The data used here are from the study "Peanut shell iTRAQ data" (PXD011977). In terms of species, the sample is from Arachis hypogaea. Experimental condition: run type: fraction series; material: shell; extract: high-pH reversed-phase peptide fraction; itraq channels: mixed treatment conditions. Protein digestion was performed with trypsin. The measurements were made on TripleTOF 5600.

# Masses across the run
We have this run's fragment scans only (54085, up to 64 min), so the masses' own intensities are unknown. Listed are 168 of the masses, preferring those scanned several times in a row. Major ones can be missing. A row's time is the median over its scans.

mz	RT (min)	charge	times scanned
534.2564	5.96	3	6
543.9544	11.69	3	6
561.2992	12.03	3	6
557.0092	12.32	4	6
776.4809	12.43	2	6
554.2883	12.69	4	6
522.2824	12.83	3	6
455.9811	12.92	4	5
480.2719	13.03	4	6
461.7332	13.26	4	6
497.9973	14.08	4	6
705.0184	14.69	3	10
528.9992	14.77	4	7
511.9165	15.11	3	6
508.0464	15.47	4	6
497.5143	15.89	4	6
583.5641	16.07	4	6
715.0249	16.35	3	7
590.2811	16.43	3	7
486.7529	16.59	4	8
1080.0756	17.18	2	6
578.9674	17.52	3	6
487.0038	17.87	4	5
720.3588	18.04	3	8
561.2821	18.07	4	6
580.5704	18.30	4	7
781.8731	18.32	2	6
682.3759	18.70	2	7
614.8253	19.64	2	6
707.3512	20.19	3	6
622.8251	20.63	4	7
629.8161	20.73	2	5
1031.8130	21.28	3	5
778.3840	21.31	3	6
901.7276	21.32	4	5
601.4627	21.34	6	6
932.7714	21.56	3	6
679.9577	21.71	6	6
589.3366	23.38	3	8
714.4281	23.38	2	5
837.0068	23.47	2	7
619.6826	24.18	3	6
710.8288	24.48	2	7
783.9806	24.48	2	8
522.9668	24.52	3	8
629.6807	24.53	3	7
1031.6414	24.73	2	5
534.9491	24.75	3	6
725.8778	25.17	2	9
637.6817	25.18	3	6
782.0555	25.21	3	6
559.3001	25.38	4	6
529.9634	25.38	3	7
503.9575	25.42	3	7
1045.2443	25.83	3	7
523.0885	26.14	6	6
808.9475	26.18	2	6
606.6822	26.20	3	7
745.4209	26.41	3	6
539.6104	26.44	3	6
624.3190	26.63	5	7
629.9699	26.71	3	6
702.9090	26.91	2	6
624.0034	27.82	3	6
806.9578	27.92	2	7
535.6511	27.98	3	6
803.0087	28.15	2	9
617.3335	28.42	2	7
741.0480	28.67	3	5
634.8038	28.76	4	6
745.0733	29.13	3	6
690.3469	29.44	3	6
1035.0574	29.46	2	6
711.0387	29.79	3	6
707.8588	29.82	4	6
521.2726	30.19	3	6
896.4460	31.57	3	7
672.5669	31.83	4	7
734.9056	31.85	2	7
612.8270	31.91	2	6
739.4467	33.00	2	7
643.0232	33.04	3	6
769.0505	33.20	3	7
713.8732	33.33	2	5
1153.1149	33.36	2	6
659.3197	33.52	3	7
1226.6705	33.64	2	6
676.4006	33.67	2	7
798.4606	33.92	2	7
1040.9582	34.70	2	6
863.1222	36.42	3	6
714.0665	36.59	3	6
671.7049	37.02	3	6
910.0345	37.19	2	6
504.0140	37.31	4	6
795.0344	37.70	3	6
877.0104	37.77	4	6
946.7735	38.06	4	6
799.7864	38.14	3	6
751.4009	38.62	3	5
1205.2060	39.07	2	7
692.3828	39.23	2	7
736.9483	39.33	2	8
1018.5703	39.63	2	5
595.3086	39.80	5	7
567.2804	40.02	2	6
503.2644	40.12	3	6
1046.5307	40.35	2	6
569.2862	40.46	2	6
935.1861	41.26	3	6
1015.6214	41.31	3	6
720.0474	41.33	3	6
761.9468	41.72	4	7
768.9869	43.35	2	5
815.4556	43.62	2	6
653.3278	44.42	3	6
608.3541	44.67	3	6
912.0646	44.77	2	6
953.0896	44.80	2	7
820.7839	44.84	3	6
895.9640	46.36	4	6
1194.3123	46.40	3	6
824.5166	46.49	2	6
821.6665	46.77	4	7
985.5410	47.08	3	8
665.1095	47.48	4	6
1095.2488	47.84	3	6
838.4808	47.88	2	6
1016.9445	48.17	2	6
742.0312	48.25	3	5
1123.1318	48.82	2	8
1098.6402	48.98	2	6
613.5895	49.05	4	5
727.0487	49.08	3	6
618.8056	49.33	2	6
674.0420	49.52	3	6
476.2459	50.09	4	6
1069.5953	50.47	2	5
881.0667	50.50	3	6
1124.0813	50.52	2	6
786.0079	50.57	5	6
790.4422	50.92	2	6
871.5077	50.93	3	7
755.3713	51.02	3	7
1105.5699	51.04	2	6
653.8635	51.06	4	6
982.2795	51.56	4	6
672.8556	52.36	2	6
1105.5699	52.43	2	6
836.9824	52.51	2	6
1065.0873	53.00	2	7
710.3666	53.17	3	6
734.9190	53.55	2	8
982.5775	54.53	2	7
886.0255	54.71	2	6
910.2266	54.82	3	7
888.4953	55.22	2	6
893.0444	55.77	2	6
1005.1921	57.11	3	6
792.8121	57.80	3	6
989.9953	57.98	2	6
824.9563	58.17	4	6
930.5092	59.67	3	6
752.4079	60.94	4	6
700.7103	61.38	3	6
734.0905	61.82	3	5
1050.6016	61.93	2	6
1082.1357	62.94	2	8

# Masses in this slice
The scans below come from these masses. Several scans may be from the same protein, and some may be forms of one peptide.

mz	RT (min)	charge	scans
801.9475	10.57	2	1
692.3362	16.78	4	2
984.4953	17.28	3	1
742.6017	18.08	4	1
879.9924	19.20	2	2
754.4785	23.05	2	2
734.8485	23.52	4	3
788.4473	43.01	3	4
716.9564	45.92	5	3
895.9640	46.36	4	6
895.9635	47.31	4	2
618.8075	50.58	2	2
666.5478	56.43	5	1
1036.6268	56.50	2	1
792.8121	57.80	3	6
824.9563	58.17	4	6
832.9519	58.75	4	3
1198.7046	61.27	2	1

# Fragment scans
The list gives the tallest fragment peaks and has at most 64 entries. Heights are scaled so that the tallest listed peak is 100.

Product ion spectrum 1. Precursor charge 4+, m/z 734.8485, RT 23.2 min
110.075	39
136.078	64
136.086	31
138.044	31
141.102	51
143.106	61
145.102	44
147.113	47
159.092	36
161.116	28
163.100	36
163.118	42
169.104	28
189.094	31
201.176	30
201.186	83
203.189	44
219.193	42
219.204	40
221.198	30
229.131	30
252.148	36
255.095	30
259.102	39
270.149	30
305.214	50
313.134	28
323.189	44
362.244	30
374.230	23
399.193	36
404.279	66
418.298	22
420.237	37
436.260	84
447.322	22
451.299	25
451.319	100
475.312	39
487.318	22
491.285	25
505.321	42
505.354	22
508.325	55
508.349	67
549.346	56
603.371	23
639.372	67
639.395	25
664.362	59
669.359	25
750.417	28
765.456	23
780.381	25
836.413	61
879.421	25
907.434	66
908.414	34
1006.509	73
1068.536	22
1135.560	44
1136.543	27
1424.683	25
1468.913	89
Plausible peptides: {"[iTRAQ8plex]-MLN[Deamidated]DGAVEYEDGTPATEAQMGK[iTRAQ8plex]": "98%"}
Protein: a variant or close relative of Cytochrome c domain-containing protein (Ahy_A01g004046, A0A445EV57)
Matched peaks:
mz,ion
451.319,y1
436.260,b1
1006.509,b7
508.349,y2
639.372,y3
907.434,b6
136.078,immonium Y
836.413,b5
664.362,b3
549.346,b2
305.214,whole tag
1135.560,b8
750.417,y4-NH3
669.359,y10++

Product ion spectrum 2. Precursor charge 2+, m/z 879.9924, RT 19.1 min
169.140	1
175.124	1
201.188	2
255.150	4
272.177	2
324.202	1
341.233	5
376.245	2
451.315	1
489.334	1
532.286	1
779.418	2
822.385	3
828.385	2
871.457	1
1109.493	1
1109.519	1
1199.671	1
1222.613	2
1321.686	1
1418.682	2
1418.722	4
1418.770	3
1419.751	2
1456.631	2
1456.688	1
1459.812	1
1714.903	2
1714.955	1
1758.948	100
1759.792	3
Plausible peptides: {"LARPVLGGNTTFPYPR": "90%"}
Protein: Lipoxygenase (Ahy_A09g045482, A0A445BMH6)
Matched peaks:
mz,ion
1758.948,parent
341.233,b3
255.150,y2-NH3
1418.722,y13
1222.613,y11
779.418,y14-NH3++
532.286,y4
1109.519,y10
871.457,parent-NH3++
1321.686,y12
324.202,b3-NH3

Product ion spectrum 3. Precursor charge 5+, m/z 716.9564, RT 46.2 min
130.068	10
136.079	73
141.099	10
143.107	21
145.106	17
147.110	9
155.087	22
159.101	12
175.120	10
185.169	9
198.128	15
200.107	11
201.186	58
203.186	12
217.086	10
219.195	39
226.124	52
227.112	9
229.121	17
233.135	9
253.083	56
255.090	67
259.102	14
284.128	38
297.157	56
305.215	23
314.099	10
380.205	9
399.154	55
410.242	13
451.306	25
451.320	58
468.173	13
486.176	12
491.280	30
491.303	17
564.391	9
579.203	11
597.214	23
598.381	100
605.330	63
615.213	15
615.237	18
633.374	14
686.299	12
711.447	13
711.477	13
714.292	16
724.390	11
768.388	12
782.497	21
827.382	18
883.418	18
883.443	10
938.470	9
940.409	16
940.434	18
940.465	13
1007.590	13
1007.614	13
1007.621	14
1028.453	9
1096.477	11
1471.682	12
Plausible peptides: {"[iTRAQ8plex]-WNYDGSSTGQAPGEDSEVILYPQAIFK[iTRAQ8plex]": "90%"}
Protein: Glutamine synthetase (Ahy_A05g022752, A0A445D1F4)
Matched peaks:
mz,ion
598.381,y2
605.330,b2
451.320,y1
491.280,b1
782.497,y4
883.418,b4
940.434,b5
1007.621,y6
711.477,y3
1471.682,b11
768.388,b3
486.176,internal PGEDS
1096.477,b7-H2O

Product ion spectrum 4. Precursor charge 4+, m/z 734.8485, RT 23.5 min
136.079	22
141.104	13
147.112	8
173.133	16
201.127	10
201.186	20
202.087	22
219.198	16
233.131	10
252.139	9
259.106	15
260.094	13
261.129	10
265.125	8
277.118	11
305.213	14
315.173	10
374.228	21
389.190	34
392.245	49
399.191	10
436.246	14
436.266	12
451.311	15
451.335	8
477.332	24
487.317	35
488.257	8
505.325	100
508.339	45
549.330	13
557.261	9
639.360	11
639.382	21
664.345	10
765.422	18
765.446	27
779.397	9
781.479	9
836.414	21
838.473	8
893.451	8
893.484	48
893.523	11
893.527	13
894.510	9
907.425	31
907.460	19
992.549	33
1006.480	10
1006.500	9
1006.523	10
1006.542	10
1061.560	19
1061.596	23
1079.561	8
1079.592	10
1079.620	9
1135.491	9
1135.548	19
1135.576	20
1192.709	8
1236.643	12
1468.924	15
The same precursor as scan 1 and at about the same time. Recurring here: that scan's b5, b7, b8, y1, y2 and y3.
Plausible peptides: {"[iTRAQ8plex]-MLN[Deamidated]DGAVEYEDGTPATEAQMGK[iTRAQ8plex]": "95%"}
Protein: a variant or close relative of Cytochrome c domain-containing protein (Ahy_A01g004046, A0A445EV57)
Matched peaks:
mz,ion
508.339,y2
639.382,y3
836.414,b5
1135.548,b8
907.460,b6
451.311,y1
305.213,whole tag
436.246,b1
549.330,b2
1236.643,y9
1006.480,y16-H2O++
1006.523,b7
779.397,b4
838.473,y5

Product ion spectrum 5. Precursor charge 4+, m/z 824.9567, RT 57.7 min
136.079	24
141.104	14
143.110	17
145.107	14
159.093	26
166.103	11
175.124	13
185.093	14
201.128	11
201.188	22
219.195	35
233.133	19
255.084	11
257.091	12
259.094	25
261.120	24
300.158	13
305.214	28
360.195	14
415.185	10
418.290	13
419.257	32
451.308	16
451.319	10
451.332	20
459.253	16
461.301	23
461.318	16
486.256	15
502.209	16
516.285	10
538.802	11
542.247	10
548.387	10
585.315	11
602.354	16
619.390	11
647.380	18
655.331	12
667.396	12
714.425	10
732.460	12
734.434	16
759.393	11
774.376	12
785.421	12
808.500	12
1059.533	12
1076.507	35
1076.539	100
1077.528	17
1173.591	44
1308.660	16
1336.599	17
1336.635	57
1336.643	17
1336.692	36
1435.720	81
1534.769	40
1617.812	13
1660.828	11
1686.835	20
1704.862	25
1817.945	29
Plausible peptides: {"[iTRAQ8plex]-RPASNMDPYVVTSLIADTTILWK[iTRAQ8plex]P": "90%"}
Protein: a variant or close relative of Glutamine synthetase (Ahy_A05g022752, A0A445D1F4)
Matched peaks:
mz,ion
1076.539,b7
1435.720,b10
1173.591,b8
1534.769,b11
1817.945,b14-H2O
159.093,immonium W
1704.862,b13-H2O
1336.643,b9
1308.660,a9
461.318,b1
734.434,y3
1617.812,b12-H2O
1059.533,b7-NH3
759.393,b11-NH3++

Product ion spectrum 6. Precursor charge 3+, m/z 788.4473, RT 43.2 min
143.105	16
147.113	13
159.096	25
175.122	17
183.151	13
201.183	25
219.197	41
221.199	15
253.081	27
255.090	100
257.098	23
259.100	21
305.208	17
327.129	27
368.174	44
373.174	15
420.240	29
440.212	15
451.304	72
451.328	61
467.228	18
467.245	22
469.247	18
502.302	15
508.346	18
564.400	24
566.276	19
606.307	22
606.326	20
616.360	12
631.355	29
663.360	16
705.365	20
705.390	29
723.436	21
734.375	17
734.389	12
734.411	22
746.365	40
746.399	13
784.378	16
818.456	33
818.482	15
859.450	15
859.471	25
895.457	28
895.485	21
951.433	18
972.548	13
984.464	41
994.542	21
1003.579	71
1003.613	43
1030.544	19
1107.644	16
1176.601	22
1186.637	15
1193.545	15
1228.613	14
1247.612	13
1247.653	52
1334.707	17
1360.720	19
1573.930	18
Plausible peptides: {"[iTRAQ8plex]-DWVLTEQALPNDLLK[iTRAQ8plex]": "99%"}
Protein: Lipoxygenase (Ahy_A09g045482, A0A445BMH6)
Matched peaks:
mz,ion
1247.653,b8
1003.613,y6
705.390,b3
420.240,b1
564.400,y2
1176.601,b7
606.326,b2
1030.544,b6-H2O
1360.720,b9
502.302,y6++
818.482,b4
972.548,y14++

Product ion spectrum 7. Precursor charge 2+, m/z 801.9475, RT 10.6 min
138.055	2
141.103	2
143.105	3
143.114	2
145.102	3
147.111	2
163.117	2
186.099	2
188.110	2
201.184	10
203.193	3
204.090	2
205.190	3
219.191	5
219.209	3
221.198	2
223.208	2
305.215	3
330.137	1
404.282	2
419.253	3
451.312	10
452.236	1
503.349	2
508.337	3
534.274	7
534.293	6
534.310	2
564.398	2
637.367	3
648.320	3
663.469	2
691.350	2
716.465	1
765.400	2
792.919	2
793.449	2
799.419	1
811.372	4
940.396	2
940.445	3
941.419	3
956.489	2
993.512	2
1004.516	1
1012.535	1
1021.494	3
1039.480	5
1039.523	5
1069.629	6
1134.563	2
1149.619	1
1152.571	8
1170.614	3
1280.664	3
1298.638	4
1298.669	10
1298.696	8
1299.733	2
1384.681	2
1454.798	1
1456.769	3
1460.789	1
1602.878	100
Plausible peptides: {"[iTRAQ8plex]-NDGGYEVIK[iTRAQ8plex]": "99%"}
Protein: Glutamine synthetase (Ahy_A05g022752, A0A445D1F4)
Matched peaks:
mz,ion
1602.878,parent
451.312,y1
1152.571,b8
534.274,b2
1069.629,y7
1039.480,b7
811.372,b5
940.445,b6
419.253,b1
648.320,b4
1021.494,b7-H2O
564.398,y2
1134.563,b8-H2O
793.449,parent-NH3++
663.469,y3

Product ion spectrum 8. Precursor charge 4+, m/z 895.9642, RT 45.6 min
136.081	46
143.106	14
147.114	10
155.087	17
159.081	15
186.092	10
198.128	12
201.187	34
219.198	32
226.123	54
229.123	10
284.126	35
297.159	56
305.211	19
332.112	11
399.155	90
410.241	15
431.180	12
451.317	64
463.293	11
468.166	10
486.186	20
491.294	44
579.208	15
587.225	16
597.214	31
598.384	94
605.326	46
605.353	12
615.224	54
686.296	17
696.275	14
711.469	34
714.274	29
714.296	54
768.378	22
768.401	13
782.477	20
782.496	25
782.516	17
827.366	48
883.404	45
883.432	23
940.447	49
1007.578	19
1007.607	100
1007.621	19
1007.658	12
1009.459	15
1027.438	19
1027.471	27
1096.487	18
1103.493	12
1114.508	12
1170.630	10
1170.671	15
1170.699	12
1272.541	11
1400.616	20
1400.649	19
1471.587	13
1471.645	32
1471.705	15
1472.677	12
Same neutral mass as scan 3, at another charge. Recurring here: that scan's b4, b5, b11, y1, y2, y3, y4 and y6.
Plausible peptides: {"[iTRAQ8plex]-WNYDGSSTGQAPGEDSEVILYPQAIFK[iTRAQ8plex]": "99%"}
Protein: Glutamine synthetase (Ahy_A05g022752, A0A445D1F4)
Matched peaks:
mz,ion
598.384,y2
399.155,internal PGED
451.317,y1
615.224,internal PGEDSE
940.447,b5
605.326,b2
491.294,b1
284.126,internal PGE
711.469,y3
1027.471,b6
883.432,b4
486.186,internal PGEDS
1007.621,y6
305.211,whole tag
1400.649,b10
1096.487,b7-H2O
782.516,y4
1009.459,b6-H2O
1471.705,b11
1170.671,y7
410.241,internal PQAI
768.401,b3
1114.508,b7
431.180,internal DSEV
463.293,a1
332.112,internal EDS

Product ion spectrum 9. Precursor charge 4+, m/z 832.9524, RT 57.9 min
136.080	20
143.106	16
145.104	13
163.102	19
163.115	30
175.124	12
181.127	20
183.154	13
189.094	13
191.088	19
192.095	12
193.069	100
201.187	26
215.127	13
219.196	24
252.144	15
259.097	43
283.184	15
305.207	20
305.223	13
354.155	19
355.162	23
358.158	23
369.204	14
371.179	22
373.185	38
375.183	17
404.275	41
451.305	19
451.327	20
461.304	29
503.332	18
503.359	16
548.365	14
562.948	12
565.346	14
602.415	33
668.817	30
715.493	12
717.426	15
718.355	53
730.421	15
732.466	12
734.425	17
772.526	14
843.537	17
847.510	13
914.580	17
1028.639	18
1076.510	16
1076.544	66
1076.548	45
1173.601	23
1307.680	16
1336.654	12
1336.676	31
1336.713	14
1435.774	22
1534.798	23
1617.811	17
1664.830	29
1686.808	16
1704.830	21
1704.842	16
Plausible peptides: {"[iTRAQ8plex]-RPASNMDPYVVTSMIAETTILWK[iTRAQ8plex]P": "90%"}
Protein: Glutamine synthetase (Ahy_A05g022752, A0A445D1F4)
Matched peaks:
mz,ion
718.355,b10++
1076.548,b7
1173.601,b8
1534.798,b11
1617.811,b12-H2O
1704.842,b13-H2O
717.426,y3-NH3
548.365,y2
1336.654,b9

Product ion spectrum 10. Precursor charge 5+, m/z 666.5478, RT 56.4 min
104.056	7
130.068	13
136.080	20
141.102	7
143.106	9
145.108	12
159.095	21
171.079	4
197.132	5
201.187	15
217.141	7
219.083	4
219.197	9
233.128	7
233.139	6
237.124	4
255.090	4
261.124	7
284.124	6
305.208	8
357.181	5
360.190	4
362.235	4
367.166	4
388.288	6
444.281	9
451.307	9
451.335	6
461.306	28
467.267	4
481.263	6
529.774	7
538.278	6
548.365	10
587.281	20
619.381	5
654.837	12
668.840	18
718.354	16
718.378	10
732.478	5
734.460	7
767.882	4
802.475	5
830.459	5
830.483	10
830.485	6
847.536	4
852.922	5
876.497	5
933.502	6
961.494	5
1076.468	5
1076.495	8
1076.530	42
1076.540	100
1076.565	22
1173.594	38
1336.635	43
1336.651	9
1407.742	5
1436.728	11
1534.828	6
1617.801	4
Same neutral mass as scan 9, at another charge. Shared peaks include that scan's b7, b8, b9, b11 and y2.
Plausible peptides: {"[iTRAQ8plex]-RPASNMDPYVVTSMIAETTILWK[iTRAQ8plex]P": "90%"}
Protein: Glutamine synthetase (Ahy_A05g022752, A0A445D1F4)
Matched peaks:
mz,ion
1076.540,b7
1173.594,b8
461.306,b1
668.840,b9++
548.365,y2
830.483,b5
718.378,b10++
1336.651,b9
529.774,b7-H2O++
734.460,y3
1534.828,b11
481.263,b6++
852.922,b13-H2O++
847.536,y4
360.190,internal PYV

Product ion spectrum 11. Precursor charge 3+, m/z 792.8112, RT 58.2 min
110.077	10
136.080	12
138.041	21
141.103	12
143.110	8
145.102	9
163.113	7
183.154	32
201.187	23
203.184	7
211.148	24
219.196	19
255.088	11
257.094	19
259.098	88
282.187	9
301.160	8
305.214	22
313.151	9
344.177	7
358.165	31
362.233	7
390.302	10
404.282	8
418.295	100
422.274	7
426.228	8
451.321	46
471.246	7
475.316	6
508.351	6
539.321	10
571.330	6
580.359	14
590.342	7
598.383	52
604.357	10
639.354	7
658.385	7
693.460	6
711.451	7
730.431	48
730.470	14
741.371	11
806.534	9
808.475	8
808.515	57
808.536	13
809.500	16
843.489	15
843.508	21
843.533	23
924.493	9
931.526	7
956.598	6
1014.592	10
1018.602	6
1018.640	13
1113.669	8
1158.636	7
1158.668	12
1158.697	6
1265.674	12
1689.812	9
Plausible peptides: {"[iTRAQ8plex]-LPTNILSDLSPIPLFK[iTRAQ8plex]": "99%"}
Protein: Lipoxygenase (Ahy_A09g045482, A0A445BMH6)
Matched peaks:
mz,ion
418.295,b1
808.515,y4
598.383,y2
730.431,b4
451.321,y1
843.533,b5
305.214,whole tag
1018.640,y6
1158.668,b8
390.302,a1
313.151,internal PTN
658.385,y9-H2O++
693.460,y3-H2O
956.598,b6

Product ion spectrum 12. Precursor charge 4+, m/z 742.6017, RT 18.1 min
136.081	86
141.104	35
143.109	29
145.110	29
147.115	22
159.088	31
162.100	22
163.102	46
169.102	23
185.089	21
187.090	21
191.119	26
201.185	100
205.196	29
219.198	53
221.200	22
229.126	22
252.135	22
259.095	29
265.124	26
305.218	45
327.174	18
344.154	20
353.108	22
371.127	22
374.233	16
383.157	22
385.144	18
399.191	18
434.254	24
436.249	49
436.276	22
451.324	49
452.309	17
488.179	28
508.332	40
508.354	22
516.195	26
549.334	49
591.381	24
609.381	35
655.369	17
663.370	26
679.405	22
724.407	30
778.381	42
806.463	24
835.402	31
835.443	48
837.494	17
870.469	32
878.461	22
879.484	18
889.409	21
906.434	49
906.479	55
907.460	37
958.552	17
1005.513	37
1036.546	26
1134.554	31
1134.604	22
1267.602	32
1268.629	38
Plausible peptides: {"[iTRAQ8plex]-MLNDGAVEYEDGTPATESQM[Oxidation]GK[iTRAQ8plex]": "99%"}
Protein: Cytochrome c domain-containing protein (Ahy_A01g004046, A0A445EV57)
Matched peaks:
mz,ion
906.479,b6
549.334,b2
436.249,b1
451.324,y1
835.443,b5
508.332,y2
1268.629,y9
1005.513,b7
870.469,y5
1134.554,b8
1036.546,y7-CH4SO
663.370,b3
806.463,y5-CH4SO
878.461,a6
655.369,y3

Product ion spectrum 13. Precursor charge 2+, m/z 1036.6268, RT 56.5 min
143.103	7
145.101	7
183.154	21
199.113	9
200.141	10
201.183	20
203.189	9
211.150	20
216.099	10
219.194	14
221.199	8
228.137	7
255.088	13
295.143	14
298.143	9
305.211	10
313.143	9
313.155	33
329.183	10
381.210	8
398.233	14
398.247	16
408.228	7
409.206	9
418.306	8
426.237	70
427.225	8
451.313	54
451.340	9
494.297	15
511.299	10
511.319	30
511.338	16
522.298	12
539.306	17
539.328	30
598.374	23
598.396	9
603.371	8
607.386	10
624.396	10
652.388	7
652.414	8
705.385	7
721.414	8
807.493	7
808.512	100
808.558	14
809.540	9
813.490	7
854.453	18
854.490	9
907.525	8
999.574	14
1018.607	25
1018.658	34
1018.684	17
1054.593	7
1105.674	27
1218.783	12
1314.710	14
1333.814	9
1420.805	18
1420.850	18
Compared with scan 11, the neutral mass is about 304.17 Da lighter. The peaks in common include that scan's y1, y2, y4 and y6. Moved by the same mass: that scan's b6 to 652.414.
Plausible peptides: {"LPTNILSDLSPIPLFK[iTRAQ8plex]": "99%"}
Protein: Lipoxygenase (Ahy_A09g045482, A0A445BMH6)
Matched peaks:
mz,ion
808.512,y4
426.237,b4
451.313,y1
1018.658,y6
313.155,internal PTN
539.328,b5
1105.674,y7
183.154,a2
1420.850,y10
854.453,b8
295.143,internal PTN-H2O
522.298,b5-NH3
1218.783,y8
216.099,internal TN
329.183,internal TNI
200.141,internal NI-CO
409.206,b4-NH3
598.396,y2
1333.814,y9
652.414,b6
721.414,b7-H2O
1054.593,b10
228.137,internal NI
408.228,b4-H2O

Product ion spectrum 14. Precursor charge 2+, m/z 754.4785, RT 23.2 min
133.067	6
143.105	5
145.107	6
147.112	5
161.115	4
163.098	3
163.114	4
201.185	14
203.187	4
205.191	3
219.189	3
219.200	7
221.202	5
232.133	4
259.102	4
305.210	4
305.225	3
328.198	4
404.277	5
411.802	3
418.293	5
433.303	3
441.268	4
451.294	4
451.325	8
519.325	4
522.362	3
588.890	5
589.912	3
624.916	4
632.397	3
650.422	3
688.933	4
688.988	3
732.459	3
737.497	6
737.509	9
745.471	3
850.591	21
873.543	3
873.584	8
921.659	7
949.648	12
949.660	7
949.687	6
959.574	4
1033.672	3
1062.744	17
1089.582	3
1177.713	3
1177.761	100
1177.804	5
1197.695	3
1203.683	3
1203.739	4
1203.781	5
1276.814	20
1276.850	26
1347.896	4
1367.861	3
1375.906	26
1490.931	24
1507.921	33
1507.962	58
Plausible peptides: {"[iTRAQ8plex]-K[iTRAQ8plex]LVLDVVN": "98%"}
Protein: Cytochrome c domain-containing protein (Ahy_A01g004046, A0A445EV57)
Matched peaks:
mz,ion
1177.761,b5
1507.962,parent
1375.906,b7
850.591,b2
1062.744,b4
737.509,b1
949.660,b3
921.659,a3
441.268,internal LVLD
305.210,whole tag
745.471,parent-H2O++

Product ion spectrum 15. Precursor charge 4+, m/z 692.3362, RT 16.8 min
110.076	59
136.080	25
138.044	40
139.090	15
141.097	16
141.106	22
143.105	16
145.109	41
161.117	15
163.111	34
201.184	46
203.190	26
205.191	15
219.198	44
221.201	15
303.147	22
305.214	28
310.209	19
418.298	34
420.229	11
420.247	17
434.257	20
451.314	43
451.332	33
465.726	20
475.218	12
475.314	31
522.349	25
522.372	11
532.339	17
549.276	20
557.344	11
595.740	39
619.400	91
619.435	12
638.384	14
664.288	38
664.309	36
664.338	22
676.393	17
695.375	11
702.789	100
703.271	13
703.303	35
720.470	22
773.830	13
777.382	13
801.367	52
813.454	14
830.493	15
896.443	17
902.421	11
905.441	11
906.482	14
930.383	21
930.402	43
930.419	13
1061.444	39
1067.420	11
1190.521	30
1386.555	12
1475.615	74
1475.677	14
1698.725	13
Plausible peptides: {"[iTRAQ8plex]-DEDHEMEVDAATSAIQTPAK[iTRAQ8plex]": "99%"}
Protein: PCI domain-containing protein (Ahy_A07g034732, A0A445CCK0)
Matched peaks:
mz,ion
702.789,b9++
619.400,y3
1475.615,b10
801.367,b4
451.314,y1
1061.444,b6
595.740,b7++
664.309,b3
522.349,y2
720.470,y4
549.276,b2
310.209,y3++
420.247,b1
830.493,y5-H2O
773.830,b11++
930.419,b5
1386.555,b9-H2O

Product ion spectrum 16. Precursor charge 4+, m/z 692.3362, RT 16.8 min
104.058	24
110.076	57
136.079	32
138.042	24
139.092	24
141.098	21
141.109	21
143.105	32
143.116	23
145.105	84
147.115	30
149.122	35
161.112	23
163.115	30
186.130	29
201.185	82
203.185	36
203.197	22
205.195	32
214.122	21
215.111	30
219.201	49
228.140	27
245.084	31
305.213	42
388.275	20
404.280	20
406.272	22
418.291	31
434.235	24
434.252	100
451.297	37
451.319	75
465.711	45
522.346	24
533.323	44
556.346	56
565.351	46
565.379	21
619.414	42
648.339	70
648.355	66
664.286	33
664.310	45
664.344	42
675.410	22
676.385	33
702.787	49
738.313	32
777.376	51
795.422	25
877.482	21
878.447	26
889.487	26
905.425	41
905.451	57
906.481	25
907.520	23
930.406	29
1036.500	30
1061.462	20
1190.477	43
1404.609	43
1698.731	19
The same precursor as scan 15 and at about the same time. Recurring here: scan 15's b3, b5, b6, b9++, y1, y2 and y3.
Plausible peptides: {"[iTRAQ8plex]-DEDHEMEVDAATSAIQTPAK[iTRAQ8plex]": "90%"}
Protein: PCI domain-containing protein (Ahy_A07g034732, A0A445CCK0)
Matched peaks:
mz,ion
451.319,y1
702.787,b9++
664.310,b3
465.711,b5++
1190.477,b7
1404.609,b9
305.213,whole tag
619.414,y3
738.313,b10++
930.406,b5
522.346,y2
1061.462,b6

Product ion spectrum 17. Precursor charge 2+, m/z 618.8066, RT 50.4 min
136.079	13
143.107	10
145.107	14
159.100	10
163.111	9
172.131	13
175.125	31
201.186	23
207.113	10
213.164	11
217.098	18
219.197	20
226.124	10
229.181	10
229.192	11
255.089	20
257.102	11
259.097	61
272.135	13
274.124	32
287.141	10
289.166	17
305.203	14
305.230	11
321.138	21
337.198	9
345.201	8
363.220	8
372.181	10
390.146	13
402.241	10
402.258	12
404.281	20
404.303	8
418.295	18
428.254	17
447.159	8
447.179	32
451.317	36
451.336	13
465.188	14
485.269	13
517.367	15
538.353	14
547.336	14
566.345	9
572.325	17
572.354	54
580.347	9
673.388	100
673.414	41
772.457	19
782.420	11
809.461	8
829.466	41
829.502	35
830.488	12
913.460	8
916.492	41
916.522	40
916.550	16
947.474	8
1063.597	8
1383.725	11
Plausible peptides: {"[Acetyl]-MFSGVTGLINR": "99%"}
Protein: Lipoxygenase (Ahy_A09g045482, A0A445BMH6)
Matched peaks:
mz,ion
673.388,y6
572.354,y5
916.522,y9
829.502,y8
772.457,y7
289.166,y2
465.188,b4
272.135,y2-NH3
390.146,b3-H2O
402.241,y3
337.198,y6++
1063.597,y10

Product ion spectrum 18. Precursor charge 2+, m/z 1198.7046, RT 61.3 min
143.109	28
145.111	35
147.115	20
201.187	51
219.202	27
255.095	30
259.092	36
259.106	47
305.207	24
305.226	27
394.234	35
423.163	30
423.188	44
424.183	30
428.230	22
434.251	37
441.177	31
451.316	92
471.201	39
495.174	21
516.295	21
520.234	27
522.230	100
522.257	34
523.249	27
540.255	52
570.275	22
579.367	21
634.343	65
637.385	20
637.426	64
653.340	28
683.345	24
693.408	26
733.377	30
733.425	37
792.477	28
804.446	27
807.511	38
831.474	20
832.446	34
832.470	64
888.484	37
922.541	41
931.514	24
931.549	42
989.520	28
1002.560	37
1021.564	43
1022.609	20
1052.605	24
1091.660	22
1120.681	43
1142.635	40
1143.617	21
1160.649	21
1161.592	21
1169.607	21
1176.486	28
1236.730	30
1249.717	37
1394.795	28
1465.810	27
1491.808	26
Plausible peptides: {"[iTRAQ8plex]-EAEVVVASALAFLVNQK[iTRAQ8plex]": "99%"}
Protein: Alpha-mannosidase (Ahy_A06g029472, A0A445CTD6)
Matched peaks:
mz,ion
451.316,y1
634.343,b3
832.470,b5
931.549,b6
1142.635,b9-H2O
1002.560,b7
434.251,b1
733.425,y11++
1236.730,y8
1394.795,y10
792.477,y4
1491.808,b12
693.408,y3
305.207,whole tag
1160.649,b9
579.367,y2

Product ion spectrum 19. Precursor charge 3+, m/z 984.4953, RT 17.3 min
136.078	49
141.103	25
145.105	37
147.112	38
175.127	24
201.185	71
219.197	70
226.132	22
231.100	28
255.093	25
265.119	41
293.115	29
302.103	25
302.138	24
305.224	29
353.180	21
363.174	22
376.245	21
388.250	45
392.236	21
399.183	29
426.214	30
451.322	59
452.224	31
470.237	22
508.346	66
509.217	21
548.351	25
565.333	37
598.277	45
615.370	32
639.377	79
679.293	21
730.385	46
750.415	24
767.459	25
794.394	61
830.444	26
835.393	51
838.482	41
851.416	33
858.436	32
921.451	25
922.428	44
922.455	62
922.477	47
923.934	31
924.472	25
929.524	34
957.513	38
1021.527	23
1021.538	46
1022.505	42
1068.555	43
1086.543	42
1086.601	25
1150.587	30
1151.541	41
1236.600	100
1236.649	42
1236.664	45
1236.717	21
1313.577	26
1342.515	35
Against scan 1, this peptide measures about 15.10 Da heavier. Recurring here: that scan's y1, y2 and y3.
Plausible peptides: {"[iTRAQ8plex]-M[Oxidation]LNDGAVEYEDGTPATEAQMGK[iTRAQ8plex]": "99%"}
Protein: a variant or close relative of Cytochrome c domain-containing protein (Ahy_A01g004046, A0A445EV57)
Matched peaks:
mz,ion
639.377,y3
508.346,y2
922.455,b6
794.394,b4
451.322,y1
136.078,immonium Y
598.277,internal PATEAQ
1068.555,y7
1236.649,y9
838.482,y5
565.333,b2
851.416,b5
615.370,b3-CH4SO
1150.587,b8
399.183,internal PATE
750.415,y4-NH3
1021.527,b7

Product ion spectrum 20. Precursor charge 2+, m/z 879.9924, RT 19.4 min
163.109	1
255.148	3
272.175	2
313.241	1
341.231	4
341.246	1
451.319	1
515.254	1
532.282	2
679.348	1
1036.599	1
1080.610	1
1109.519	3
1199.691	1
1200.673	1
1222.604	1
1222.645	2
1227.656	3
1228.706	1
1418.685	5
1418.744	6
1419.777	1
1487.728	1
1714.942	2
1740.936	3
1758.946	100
The same precursor as scan 2 and at about the same time. Recurring here: that scan's b3, y4, y10, y11 and y13.
Plausible peptides: {"LARPVLGGNTTFPYPR": "90%"}
Protein: Lipoxygenase (Ahy_A09g045482, A0A445BMH6)
Matched peaks:
mz,ion
1758.946,parent
1418.744,y13
341.231,b3
255.148,y2-NH3
1109.519,y10
1227.656,b12
272.175,y2
532.282,y4
1080.610,b11
679.348,y5
515.254,y4-NH3
313.241,a3
1222.604,y11

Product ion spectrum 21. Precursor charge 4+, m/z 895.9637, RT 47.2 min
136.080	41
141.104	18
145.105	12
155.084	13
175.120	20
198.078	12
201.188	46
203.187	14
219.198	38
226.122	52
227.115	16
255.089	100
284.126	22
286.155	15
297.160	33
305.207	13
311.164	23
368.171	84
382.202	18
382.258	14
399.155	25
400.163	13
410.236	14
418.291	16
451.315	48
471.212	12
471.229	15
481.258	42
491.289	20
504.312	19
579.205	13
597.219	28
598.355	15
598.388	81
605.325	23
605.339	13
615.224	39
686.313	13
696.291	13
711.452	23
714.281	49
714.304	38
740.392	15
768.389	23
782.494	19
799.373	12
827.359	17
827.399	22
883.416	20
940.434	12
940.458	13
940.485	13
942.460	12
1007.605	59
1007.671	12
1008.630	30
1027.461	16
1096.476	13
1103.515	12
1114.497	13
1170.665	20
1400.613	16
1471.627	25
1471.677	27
The same precursor as scan 8, but 2 min later. The peaks in common include scan 8's b6, b7, b11, y1, y2, y3, y6 and y7.
Plausible peptides: {"[iTRAQ8plex]-WNYDGSSTGQAPGEDSEVILYPQAIFK[iTRAQ8plex]": "99%"}
Protein: Glutamine synthetase (Ahy_A05g022752, A0A445D1F4)
Matched peaks:
mz,ion
598.388,y2
1007.605,y6
451.315,y1
615.224,internal PGEDSE
1471.677,b11
768.389,b3
711.452,y3
491.289,b1
883.416,b4
1170.665,y7
504.312,y6++
782.494,y4
1027.461,b6
1400.613,b10
740.392,a3
410.236,internal PQAI
940.458,b5
1114.497,b7
1096.476,b7-H2O
605.339,b2
305.207,whole tag

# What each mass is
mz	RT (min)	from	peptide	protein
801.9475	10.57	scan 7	[iTRAQ8plex]-NDGGYEVIK[iTRAQ8plex]	Glutamine synthetase (A0A445D1F4)
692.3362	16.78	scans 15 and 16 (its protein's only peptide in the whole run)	[iTRAQ8plex]-DEDHEMEVDAATSAIQTPAK[iTRAQ8plex]	PCI domain-containing protein (A0A445CCK0) (rests on one peptide)
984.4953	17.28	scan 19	[iTRAQ8plex]-M[Oxidation]LNDGAVEYEDGTPATEAQMGK[iTRAQ8plex]	a variant or close relative of Cytochrome c domain-containing protein (A0A445EV57)
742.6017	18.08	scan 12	[iTRAQ8plex]-MLNDGAVEYEDGTPATESQM[Oxidation]GK[iTRAQ8plex]	Cytochrome c domain-containing protein (A0A445EV57)
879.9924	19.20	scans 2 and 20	LARPVLGGNTTFPYPR	Lipoxygenase (A0A445BMH6)
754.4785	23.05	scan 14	[iTRAQ8plex]-K[iTRAQ8plex]LVLDVVN	Cytochrome c domain-containing protein (A0A445EV57)
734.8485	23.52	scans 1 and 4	[iTRAQ8plex]-MLN[Deamidated]DGAVEYEDGTPATEAQMGK[iTRAQ8plex]	a variant or close relative of Cytochrome c domain-containing protein (A0A445EV57)
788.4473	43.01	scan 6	[iTRAQ8plex]-DWVLTEQALPNDLLK[iTRAQ8plex]	Lipoxygenase (A0A445BMH6)
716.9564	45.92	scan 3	[iTRAQ8plex]-WNYDGSSTGQAPGEDSEVILYPQAIFK[iTRAQ8plex]	Glutamine synthetase (A0A445D1F4)
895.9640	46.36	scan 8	[iTRAQ8plex]-WNYDGSSTGQAPGEDSEVILYPQAIFK[iTRAQ8plex]	Glutamine synthetase (A0A445D1F4)
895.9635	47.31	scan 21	[iTRAQ8plex]-WNYDGSSTGQAPGEDSEVILYPQAIFK[iTRAQ8plex]	Glutamine synthetase (A0A445D1F4)
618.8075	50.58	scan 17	[Acetyl]-MFSGVTGLINR	Lipoxygenase (A0A445BMH6)
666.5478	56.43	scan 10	[iTRAQ8plex]-RPASNMDPYVVTSMIAETTILWK[iTRAQ8plex]P	Glutamine synthetase (A0A445D1F4)
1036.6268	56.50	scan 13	LPTNILSDLSPIPLFK[iTRAQ8plex]	Lipoxygenase (A0A445BMH6)
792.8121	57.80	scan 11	[iTRAQ8plex]-LPTNILSDLSPIPLFK[iTRAQ8plex]	Lipoxygenase (A0A445BMH6)
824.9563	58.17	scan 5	[iTRAQ8plex]-RPASNMDPYVVTSLIADTTILWK[iTRAQ8plex]P	a variant or close relative of Glutamine synthetase (A0A445D1F4)
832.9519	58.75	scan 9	[iTRAQ8plex]-RPASNMDPYVVTSMIAETTILWK[iTRAQ8plex]P	Glutamine synthetase (A0A445D1F4)
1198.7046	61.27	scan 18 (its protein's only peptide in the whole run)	[iTRAQ8plex]-EAEVVVASALAFLVNQK[iTRAQ8plex]	Alpha-mannosidase (A0A445CTD6) (rests on one peptide)

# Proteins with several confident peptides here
- Scans 1, 4, 12, 14 and 19: 3 peptides of Cytochrome c domain-containing protein (Ahy_A01g004046, A0A445EV57) or of its close relatives.
- Scans 2, 6, 11, 13, 17 and 20: 4 peptides of Lipoxygenase (Ahy_A09g045482, A0A445BMH6). These scans cover residues 1-11, 229-244, 326-341 and 601-615 of its 867 residues.
- Scans 3, 5, 7, 8, 9, 10 and 21: 4 peptides of Glutamine synthetase (Ahy_A05g022752, A0A445D1F4) or of its close relatives.